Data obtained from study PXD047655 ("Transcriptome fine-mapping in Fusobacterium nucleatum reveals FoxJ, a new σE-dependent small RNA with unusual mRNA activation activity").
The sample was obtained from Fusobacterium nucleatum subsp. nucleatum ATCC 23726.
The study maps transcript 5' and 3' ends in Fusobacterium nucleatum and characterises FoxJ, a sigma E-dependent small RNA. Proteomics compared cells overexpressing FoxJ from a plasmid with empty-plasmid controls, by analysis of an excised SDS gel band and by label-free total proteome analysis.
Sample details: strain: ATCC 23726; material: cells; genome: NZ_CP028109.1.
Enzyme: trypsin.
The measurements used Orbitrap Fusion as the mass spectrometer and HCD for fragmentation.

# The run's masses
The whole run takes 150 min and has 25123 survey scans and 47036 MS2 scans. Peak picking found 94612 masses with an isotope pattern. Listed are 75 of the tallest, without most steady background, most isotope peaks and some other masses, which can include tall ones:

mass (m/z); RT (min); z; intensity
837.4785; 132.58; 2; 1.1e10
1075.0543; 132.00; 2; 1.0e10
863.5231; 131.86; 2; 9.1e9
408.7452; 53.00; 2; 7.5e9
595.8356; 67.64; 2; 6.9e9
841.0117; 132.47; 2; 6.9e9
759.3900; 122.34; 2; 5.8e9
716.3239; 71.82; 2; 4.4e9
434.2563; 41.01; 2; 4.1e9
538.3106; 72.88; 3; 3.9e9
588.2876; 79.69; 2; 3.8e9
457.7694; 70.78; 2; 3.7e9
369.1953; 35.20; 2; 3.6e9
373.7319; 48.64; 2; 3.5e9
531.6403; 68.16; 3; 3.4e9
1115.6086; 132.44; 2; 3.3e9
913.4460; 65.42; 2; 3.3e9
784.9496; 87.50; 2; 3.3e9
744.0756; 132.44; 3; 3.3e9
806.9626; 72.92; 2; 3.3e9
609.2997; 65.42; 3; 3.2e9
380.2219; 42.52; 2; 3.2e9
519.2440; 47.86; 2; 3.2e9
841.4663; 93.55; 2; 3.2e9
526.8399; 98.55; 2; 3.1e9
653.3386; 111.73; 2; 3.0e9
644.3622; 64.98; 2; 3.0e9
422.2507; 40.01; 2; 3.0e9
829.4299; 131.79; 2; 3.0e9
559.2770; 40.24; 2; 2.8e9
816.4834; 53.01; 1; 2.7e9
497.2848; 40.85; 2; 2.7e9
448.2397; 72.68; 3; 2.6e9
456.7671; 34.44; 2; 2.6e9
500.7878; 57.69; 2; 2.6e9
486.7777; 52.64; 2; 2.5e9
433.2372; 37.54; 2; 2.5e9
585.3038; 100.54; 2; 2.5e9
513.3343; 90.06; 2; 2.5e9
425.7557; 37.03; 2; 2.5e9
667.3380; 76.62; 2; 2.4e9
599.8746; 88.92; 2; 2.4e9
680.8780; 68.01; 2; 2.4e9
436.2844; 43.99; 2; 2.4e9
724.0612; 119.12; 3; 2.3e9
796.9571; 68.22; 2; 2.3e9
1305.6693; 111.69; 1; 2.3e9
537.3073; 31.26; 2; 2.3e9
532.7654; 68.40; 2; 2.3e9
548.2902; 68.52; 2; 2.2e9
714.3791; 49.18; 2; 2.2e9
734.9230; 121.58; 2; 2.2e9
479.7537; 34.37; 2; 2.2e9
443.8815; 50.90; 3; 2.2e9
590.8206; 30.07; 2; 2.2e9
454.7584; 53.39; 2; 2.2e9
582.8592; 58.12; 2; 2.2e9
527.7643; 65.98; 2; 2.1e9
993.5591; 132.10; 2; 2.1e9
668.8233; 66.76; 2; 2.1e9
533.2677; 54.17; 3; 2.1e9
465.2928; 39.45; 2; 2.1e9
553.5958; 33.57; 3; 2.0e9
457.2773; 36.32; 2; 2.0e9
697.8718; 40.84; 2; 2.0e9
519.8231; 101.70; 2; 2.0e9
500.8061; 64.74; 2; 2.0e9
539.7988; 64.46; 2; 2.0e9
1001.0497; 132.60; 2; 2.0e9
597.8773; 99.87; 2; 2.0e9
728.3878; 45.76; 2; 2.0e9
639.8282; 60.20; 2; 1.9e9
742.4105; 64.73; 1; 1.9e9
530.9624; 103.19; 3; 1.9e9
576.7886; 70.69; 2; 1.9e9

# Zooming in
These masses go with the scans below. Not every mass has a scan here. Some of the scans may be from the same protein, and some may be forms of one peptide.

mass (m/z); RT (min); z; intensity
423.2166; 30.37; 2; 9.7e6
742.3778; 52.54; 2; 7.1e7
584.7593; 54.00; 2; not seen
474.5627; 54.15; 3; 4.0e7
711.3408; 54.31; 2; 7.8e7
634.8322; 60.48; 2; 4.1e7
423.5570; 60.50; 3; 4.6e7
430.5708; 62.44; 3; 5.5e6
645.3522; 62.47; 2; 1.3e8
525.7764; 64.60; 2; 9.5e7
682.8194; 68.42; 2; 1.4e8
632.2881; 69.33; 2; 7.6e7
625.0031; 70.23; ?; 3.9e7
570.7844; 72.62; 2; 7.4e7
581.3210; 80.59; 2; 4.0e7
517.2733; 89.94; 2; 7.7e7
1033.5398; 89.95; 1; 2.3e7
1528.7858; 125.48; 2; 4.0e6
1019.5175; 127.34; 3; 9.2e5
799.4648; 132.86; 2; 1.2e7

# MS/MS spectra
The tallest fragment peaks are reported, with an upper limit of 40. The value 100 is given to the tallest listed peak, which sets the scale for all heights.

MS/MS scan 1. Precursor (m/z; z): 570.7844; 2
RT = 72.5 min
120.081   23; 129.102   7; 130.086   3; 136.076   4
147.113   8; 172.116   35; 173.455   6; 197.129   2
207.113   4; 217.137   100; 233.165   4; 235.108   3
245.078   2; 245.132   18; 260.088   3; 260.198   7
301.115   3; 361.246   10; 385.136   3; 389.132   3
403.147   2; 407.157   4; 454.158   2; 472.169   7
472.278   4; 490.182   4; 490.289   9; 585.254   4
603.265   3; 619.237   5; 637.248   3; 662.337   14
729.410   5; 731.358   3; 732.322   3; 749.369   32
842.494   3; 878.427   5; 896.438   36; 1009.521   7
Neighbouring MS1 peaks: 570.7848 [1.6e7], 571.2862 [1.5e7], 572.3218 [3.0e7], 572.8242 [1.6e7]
Best match: MLFSGDETLK
Est. probability: 99%
Source protein: ABC transporter, ATP-binding protein (HMPREF0397_0640, D5RBQ5)
Marked peaks:
120.08	imm. F
129.10	y(1)-H2O
130.09	y(1)-NH3
147.11	y(1)
207.11	internal FS-CO
217.14	a(2)
235.11	internal FS
245.08	internal DE
245.13	b(2)
260.09	internal SGD
260.20	y(2)
361.25	y(3)
389.13	internal SGDE
403.15	internal GDET
407.16	internal FSGD
472.28	y(4)-H2O
490.29	y(4)
662.34	y(6)
731.36	y(7)-H2O
749.37	y(7)
878.43	y(8)-H2O
896.44	y(8)
1009.52	y(9)

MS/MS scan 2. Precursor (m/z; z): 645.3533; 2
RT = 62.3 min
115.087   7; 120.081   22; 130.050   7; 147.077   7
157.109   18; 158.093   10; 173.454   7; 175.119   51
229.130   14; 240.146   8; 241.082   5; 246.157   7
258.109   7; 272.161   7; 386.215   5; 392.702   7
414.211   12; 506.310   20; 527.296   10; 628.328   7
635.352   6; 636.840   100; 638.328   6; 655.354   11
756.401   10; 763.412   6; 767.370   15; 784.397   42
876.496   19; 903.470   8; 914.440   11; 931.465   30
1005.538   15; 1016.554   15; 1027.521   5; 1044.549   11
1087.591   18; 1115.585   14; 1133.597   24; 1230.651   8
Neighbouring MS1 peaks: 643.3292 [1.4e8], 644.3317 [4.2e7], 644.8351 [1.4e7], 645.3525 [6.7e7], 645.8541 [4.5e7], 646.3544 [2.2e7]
Best match: RQELQEFIAR
Est. probability: 99%
Source protein: ABC transporter, ATP-binding protein (HMPREF0397_0640, D5RBQ5)
Marked peaks:
120.08	imm. F
157.11	y(1)-H2O
158.09	y(1)-NH3
175.12	y(1)
229.13	y(2)-NH3
246.16	y(2)
258.11	internal QE
386.22	a(3)
392.70	b(6)(2+)
414.21	b(3)
506.31	y(4)
527.30	b(4)
635.35	y(5)
636.84	precursor-NH3(2+)
638.33	b(5)-NH3
655.35	b(5)
756.40	a(6)
763.41	y(6)
767.37	b(6)-NH3
784.40	b(6)
876.50	y(7)
903.47	a(7)
914.44	b(7)-NH3
931.47	b(7)
1005.54	y(8)
1016.55	a(8)
1027.52	b(8)-NH3
1044.55	b(8)
1087.59	a(9)
1115.59	b(9)
1133.60	y(9)

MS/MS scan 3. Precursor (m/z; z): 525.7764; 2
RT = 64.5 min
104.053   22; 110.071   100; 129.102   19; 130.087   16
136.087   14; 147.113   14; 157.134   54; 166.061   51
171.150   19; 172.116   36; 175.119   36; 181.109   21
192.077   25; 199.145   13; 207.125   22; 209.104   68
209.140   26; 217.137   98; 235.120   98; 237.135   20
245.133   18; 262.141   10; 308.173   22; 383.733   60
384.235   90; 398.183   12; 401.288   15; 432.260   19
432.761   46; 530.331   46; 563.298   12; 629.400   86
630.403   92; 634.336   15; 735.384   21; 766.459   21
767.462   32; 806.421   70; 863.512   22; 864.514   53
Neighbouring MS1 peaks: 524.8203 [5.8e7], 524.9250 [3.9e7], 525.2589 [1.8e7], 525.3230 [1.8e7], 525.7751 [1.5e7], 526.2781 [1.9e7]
Best match: MIATASLGMR
Est. probability: 99%
Source protein: ABC transporter, ATP-binding protein (HMPREF0397_0640, D5RBQ5)
Marked peaks:
104.05	imm. M
175.12	y(1)
217.14	a(2)
245.13	b(2)
563.30	y(5)
634.34	y(6)
735.38	y(7)
806.42	y(8)
Likely also present: AIPHVEIIR (2+), giving y(3) 401.29, y(4) 530.33, y(5) 629.40, y(6) 766.46, y(7) 863.51

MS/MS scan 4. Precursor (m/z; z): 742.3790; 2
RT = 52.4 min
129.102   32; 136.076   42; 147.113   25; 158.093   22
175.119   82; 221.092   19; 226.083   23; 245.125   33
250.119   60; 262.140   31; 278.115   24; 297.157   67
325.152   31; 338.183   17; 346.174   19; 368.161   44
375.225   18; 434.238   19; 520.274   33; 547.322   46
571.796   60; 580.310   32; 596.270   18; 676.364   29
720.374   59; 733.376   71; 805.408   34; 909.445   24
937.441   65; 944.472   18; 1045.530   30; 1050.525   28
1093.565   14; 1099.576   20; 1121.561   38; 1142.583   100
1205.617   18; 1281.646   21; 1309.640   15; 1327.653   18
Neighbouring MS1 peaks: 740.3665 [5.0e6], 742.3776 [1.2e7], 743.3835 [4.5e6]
Best match: no confident match

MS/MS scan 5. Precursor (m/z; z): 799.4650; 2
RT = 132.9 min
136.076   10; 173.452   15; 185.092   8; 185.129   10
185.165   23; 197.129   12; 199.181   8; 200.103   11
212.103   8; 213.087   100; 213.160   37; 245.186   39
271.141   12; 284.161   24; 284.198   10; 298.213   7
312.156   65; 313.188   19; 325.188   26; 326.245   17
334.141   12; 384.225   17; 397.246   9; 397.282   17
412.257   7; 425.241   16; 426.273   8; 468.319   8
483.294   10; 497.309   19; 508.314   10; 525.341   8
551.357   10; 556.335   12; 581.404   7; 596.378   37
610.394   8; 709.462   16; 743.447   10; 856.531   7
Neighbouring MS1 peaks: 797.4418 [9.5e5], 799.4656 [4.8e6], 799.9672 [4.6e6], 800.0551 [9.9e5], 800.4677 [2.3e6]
Best match: VLLAQALFGEPDVLL
Est. probability: 99%
Source protein: ABC transporter, ATP-binding protein (HMPREF0397_0640, D5RBQ5)
Marked peaks:
185.17	a(2)
213.16	b(2)
245.19	y(2)
271.14	internal AQA
298.21	internal LLA
312.16	internal PDV
313.19	internal LAQ
326.25	b(3)
334.14	internal FGE
384.23	internal LAQA
397.28	b(4)
425.24	internal PDVL
426.27	internal LLAQ
508.31	b(5)-NH3
525.34	b(5)
556.34	y(5)
596.38	b(6)
709.46	b(7)
856.53	b(8)

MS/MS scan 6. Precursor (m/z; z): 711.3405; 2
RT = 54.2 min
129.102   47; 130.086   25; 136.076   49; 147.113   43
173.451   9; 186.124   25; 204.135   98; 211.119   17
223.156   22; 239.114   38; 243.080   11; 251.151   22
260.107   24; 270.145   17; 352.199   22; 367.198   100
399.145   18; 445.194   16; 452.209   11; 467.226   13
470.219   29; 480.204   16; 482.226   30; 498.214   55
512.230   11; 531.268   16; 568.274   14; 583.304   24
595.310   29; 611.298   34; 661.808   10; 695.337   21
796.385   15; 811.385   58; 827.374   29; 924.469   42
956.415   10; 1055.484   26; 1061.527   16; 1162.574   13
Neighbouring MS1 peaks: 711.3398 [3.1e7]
Best match: VC[Carbamidomethyl]THITDIDYGK
Est. probability: 99%
Source protein: ABC transporter, ATP-binding protein (HMPREF0397_0640, D5RBQ5)
Marked peaks:
129.10	y(1)-H2O
130.09	y(1)-NH3
136.08	imm. Y
147.11	y(1)
186.12	y(2)-H2O
204.14	y(2)
211.12	internal TH-CO
223.16	internal HI-CO
239.11	internal TH
251.15	internal HI
260.11	b(2)
352.20	internal THI
367.20	y(3)
399.15	internal C[Carbamidomethyl]TH
445.19	internal TDID
467.23	internal HITD
470.22	a(4)
480.20	b(4)-H2O
482.23	y(4)
498.21	b(4)
512.23	internal C[Carbamidomethyl]THI
531.27	y(9)(2+)
583.30	a(5)
595.31	y(5)
611.30	b(5)
661.81	y(11)(2+)
811.39	y(7)
827.37	b(7)
924.47	y(8)
1055.48	b(9)
1061.53	y(9)
1162.57	y(10)

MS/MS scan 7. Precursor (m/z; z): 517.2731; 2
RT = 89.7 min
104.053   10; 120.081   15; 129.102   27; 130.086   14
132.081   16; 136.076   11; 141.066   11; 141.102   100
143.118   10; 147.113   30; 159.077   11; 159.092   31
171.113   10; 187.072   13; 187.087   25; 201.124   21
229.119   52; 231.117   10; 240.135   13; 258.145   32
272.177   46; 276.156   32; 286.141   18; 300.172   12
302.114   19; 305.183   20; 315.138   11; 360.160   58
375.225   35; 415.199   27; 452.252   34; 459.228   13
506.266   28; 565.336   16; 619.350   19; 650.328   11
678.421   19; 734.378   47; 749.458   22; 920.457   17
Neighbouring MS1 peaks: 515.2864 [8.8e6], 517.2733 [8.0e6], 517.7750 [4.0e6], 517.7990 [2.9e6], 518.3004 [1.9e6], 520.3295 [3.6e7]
Best match: LWDIMVEK
Est. probability: 99%
Source protein: ABC transporter, ATP-binding protein (HMPREF0397_0640, D5RBQ5)
Marked peaks:
104.05	imm. M
129.10	y(1)-H2O
130.09	y(1)-NH3
147.11	y(1)
159.09	imm. W
258.15	y(2)-H2O
272.18	a(2)
276.16	y(2)
300.17	b(2)
360.16	internal DIM
375.23	y(3)
415.20	b(3)
459.23	internal DIMV
506.27	y(4)
619.35	y(5)
734.38	y(6)
920.46	y(7)
Likely also present: ADVALIFGTK (2+), giving b(2) 187.07, b(3) 286.14, y(3) 305.18, y(4) 452.25, y(5) 565.34, y(6) 678.42, y(7) 749.46

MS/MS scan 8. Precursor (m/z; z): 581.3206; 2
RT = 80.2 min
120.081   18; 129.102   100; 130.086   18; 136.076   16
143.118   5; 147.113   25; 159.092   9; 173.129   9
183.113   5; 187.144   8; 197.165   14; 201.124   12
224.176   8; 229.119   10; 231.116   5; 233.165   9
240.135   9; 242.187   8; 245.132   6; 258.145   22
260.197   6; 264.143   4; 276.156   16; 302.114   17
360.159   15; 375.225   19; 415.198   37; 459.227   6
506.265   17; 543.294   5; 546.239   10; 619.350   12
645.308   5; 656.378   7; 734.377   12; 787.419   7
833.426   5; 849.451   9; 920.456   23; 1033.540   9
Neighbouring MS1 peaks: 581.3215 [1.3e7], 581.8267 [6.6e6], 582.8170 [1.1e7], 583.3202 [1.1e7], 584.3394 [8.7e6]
Compared with scan 7, this peptide measures about 128.10 Da heavier. Recurring here: scan 7's y(1), y(2), y(3), y(4), y(5), y(6) and y(7). Shifted by that mass: scan 7's b(3) to 543.29 (b(4) here).
Best match: KLWDIMVEK
Est. probability: 99%
Source protein: ABC transporter, ATP-binding protein (HMPREF0397_0640, D5RBQ5)
Marked peaks:
129.10	y(1)-H2O
130.09	y(1)-NH3
147.11	y(1)
159.09	imm. W
224.18	b(2)-H2O
242.19	b(2)
258.15	y(2)-H2O
276.16	y(2)
360.16	internal DIM
375.23	y(3)
415.20	internal LWD
459.23	internal DIMV
506.27	y(4)
543.29	b(4)
546.24	internal WDIM
619.35	y(5)
656.38	b(5)
734.38	y(6)
787.42	b(6)
920.46	y(7)
1033.54	y(8)

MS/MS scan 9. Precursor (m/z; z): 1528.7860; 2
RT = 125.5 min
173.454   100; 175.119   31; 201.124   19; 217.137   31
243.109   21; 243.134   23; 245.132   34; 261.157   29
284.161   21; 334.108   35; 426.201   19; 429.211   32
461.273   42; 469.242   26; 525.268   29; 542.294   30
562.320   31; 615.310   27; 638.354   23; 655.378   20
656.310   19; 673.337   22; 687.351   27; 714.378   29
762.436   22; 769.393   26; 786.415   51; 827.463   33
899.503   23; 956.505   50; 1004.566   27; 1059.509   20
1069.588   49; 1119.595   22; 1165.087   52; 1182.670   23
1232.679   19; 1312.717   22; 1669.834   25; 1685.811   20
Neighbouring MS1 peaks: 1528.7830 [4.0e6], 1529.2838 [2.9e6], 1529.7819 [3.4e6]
Best match: LMLSGANVLLFDNPSDHLDLESITSLNK
Est. probability: 90%
Source protein: ABC transporter, ATP-binding protein (HMPREF0397_0640, D5RBQ5)
Marked peaks:
217.14	a(2)
243.11	internal GAN
245.13	b(2)
261.16	y(2)
461.27	y(4)
562.32	y(5)
687.35	b(7)
762.44	y(7)
769.39	b(8)-NH3
786.42	b(8)
899.50	b(9)
1004.57	y(9)
1119.60	y(10)
1232.68	y(11)
1669.83	b(16)-H2O

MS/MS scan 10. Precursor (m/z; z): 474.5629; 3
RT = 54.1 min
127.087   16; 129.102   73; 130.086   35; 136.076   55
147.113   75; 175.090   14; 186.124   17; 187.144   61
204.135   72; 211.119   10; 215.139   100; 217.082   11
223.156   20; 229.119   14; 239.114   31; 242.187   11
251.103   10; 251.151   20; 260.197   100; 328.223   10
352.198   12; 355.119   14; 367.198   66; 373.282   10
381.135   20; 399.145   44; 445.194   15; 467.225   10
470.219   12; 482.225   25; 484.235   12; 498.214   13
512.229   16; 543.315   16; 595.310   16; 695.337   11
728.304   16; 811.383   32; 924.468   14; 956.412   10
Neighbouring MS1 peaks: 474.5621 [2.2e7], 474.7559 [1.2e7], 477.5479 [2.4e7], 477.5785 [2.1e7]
Same neutral mass as scan 6, in a different charge state and at about the same time. Recurring here: that scan's b(4), y(1), y(2), y(3), y(4), y(5), y(7) and y(8).
Best match: VC[Carbamidomethyl]THITDIDYGK
Est. probability: 99%
Source protein: ABC transporter, ATP-binding protein (HMPREF0397_0640, D5RBQ5)
Marked peaks:
129.10	y(1)-H2O
130.09	y(1)-NH3
136.08	imm. Y
147.11	y(1)
186.12	y(2)-H2O
204.14	y(2)
352.20	internal THI
367.20	y(3)
381.14	internal C[Carbamidomethyl]TH-H2O
399.15	internal C[Carbamidomethyl]TH
445.19	internal TDID
467.23	internal HITD
470.22	a(4)
482.23	y(4)
498.21	b(4)
512.23	internal C[Carbamidomethyl]THI
595.31	y(5)
811.38	y(7)
924.47	y(8)

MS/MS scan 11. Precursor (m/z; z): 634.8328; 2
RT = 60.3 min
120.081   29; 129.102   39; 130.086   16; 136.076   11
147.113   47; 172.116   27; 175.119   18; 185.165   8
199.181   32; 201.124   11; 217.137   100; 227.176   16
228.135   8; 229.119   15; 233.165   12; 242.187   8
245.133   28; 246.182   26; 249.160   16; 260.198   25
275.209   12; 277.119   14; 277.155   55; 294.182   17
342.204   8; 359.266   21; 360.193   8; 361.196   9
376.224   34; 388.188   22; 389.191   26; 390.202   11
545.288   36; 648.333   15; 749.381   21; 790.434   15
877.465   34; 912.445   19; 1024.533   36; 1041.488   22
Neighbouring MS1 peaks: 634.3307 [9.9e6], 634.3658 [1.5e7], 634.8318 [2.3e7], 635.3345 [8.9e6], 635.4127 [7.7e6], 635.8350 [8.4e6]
Against scan 1, this peptide measures about 128.10 Da heavier. Recurring here: that scan's b(2) and y(1). Moved by the same mass: that scan's y(6) to 790.43 (y(7) here), y(7) to 877.47 (y(8) here), y(8) to 1024.53 (y(9) here).
Best match: MLFSGDETLKK
Est. probability: 99%
Source protein: ABC transporter, ATP-binding protein (HMPREF0397_0640, D5RBQ5)
Marked peaks:
120.08	imm. F
129.10	y(1)-H2O
130.09	y(1)-NH3
147.11	y(1)
217.14	a(2)
245.13	b(2)
275.21	y(2)
790.43	y(7)
877.47	y(8)
1024.53	y(9)

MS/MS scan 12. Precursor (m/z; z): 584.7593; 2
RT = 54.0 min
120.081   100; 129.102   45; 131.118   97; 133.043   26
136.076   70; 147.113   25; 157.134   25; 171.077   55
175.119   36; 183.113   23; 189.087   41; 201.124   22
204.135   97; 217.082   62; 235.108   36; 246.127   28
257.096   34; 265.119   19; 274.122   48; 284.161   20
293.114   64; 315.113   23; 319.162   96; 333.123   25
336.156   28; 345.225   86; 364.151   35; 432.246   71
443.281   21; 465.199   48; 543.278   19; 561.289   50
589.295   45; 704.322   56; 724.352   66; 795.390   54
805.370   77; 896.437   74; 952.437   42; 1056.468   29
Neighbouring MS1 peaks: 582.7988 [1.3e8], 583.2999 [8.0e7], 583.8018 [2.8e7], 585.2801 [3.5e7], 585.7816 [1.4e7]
Best match: TDFTDEDGIR
Est. probability: 99%
Source protein: ABC transporter, ATP-binding protein (HMPREF0397_0640, D5RBQ5)
Marked peaks:
120.08	imm. F
175.12	y(1)
189.09	a(2)
217.08	b(2)
336.16	a(3)
345.23	y(3)
364.15	b(3)
465.20	b(4)
589.30	y(5)
704.32	y(6)
805.37	y(7)
952.44	y(8)
Likely also present: IC[Carbamidomethyl]TAYEIDGK (2+), giving y(1) 147.11, y(2) 204.14, b(2) 274.12, y(3) 319.16, y(4) 432.25, y(5) 561.29, y(6) 724.35, y(7) 795.39, y(8) 896.44, y(9) 1056.47

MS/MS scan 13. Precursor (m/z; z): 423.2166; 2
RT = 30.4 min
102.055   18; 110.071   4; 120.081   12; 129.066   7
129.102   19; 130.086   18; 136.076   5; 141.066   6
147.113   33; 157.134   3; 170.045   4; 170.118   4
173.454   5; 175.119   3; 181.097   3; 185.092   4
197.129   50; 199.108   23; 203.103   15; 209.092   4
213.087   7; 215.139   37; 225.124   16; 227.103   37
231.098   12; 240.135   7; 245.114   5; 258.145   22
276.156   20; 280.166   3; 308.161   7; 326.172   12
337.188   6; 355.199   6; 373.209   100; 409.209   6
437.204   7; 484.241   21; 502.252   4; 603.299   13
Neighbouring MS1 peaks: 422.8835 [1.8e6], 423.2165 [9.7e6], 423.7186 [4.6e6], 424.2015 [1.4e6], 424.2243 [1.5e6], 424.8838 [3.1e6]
Best match: ELTEPEK
Est. probability: 99%
Source protein: ABC transporter, ATP-binding protein (HMPREF0397_0640, D5RBQ5)
Marked peaks:
102.06	a(1)
129.10	y(1)-H2O
130.09	y(1)-NH3
147.11	y(1)
199.11	internal EP-CO
203.10	internal TE-CO
209.09	internal EP-H2O
213.09	internal TE-H2O
215.14	a(2)
225.12	b(2)-H2O
227.10	internal EP
231.10	internal TE
258.15	y(2)-H2O
276.16	y(2)
326.17	b(3)-H2O
355.20	y(3)-H2O
373.21	y(3)
484.24	y(4)-H2O
502.25	y(4)
603.30	y(5)

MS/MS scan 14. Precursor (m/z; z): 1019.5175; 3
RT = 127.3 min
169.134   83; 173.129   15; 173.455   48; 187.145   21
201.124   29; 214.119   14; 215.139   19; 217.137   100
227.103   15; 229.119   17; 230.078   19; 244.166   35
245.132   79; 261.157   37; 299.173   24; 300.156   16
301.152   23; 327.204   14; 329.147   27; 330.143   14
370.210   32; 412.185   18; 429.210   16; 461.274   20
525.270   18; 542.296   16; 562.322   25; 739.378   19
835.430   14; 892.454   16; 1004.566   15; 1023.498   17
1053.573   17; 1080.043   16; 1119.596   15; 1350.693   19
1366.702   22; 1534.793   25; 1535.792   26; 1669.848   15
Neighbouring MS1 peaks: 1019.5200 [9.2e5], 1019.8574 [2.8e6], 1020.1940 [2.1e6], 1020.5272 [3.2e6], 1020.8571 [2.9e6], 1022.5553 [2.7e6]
The same neutral mass as scan 9, in a different charge state, but 2 min later. Recurring here: that scan's b(2), y(2), y(4), y(5), y(9) and y(10).
Best match: LMLSGANVLLFDNPSDHLDLESITSLNK
Est. probability: 60%
Source protein: ABC transporter, ATP-binding protein (HMPREF0397_0640, D5RBQ5), if the peptide is right
Marked peaks:
217.14	a(2)
245.13	b(2)
261.16	y(2)
327.20	internal NVL
330.14	internal SGAN
461.27	y(4)
562.32	y(5)
1004.57	y(9)
1119.60	y(10)

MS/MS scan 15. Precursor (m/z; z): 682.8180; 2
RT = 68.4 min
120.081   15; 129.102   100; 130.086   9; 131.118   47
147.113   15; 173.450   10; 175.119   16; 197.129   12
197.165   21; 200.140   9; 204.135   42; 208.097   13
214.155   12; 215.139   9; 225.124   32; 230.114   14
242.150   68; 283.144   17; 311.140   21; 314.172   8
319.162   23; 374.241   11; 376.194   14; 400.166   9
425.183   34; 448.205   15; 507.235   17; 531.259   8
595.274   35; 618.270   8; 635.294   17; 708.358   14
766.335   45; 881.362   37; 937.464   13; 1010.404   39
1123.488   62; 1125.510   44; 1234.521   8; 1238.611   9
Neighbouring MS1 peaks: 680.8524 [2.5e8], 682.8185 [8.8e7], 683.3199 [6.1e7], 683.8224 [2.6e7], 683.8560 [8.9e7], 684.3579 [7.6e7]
Best match: LQLEDMQMSNR
Est. probability: 99%
Source protein: ABC transporter, ATP-binding protein (HMPREF0397_0640, D5RBQ5)
Marked peaks:
175.12	y(1)
214.16	a(2)
225.12	b(2)-NH3
242.15	b(2)
376.19	y(3)
507.24	y(4)
618.27	y(5)-NH3
635.29	y(5)
766.34	y(6)
881.36	y(7)
1010.40	y(8)
1123.49	y(9)
1234.52	y(10)-NH3

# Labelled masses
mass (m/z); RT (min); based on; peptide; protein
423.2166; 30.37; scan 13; ELTEPEK; ABC transporter, ATP-binding protein (D5RBQ5)
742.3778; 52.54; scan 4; unlabelled; -
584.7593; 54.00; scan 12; TDFTDEDGIR; ABC transporter, ATP-binding protein (D5RBQ5)
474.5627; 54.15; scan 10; VC[Carbamidomethyl]THITDIDYGK; ABC transporter, ATP-binding protein (D5RBQ5)
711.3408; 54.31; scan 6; VC[Carbamidomethyl]THITDIDYGK; ABC transporter, ATP-binding protein (D5RBQ5)
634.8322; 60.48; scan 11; MLFSGDETLKK; ABC transporter, ATP-binding protein (D5RBQ5)
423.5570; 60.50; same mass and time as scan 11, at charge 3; MLFSGDETLKK; ABC transporter, ATP-binding protein (D5RBQ5)
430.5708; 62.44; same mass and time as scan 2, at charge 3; RQELQEFIAR; ABC transporter, ATP-binding protein (D5RBQ5)
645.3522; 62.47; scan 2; RQELQEFIAR; ABC transporter, ATP-binding protein (D5RBQ5)
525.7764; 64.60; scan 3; MIATASLGMR; ABC transporter, ATP-binding protein (D5RBQ5)
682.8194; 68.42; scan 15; LQLEDMQMSNR; ABC transporter, ATP-binding protein (D5RBQ5)
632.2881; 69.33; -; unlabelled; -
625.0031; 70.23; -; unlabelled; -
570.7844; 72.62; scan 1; MLFSGDETLK; ABC transporter, ATP-binding protein (D5RBQ5)
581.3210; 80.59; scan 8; KLWDIMVEK; ABC transporter, ATP-binding protein (D5RBQ5)
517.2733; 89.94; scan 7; LWDIMVEK; ABC transporter, ATP-binding protein (D5RBQ5)
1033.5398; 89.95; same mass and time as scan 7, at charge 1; LWDIMVEK; ABC transporter, ATP-binding protein (D5RBQ5)
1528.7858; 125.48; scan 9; LMLSGANVLLFDNPSDHLDLESITSLNK; ABC transporter, ATP-binding protein (D5RBQ5)
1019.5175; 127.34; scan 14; LMLSGANVLLFDNPSDHLDLESITSLNK (uncertain); ABC transporter, ATP-binding protein (D5RBQ5), if the peptide is right
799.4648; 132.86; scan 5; VLLAQALFGEPDVLL; ABC transporter, ATP-binding protein (D5RBQ5)

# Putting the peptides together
- Scans 1, 2, 3, 5, 6, 7, 8, 9, 10, 11, 12, 13 and 15: 12 peptides of ABC transporter, ATP-binding protein (HMPREF0397_0640, D5RBQ5). These scans cover residues 1-10, 91-99, 106-115, 155-161, 164-178, 219-230, 263-272, 293-303, 426-436 and 453-480 of its 539 residues. Scan 14 may belong here too.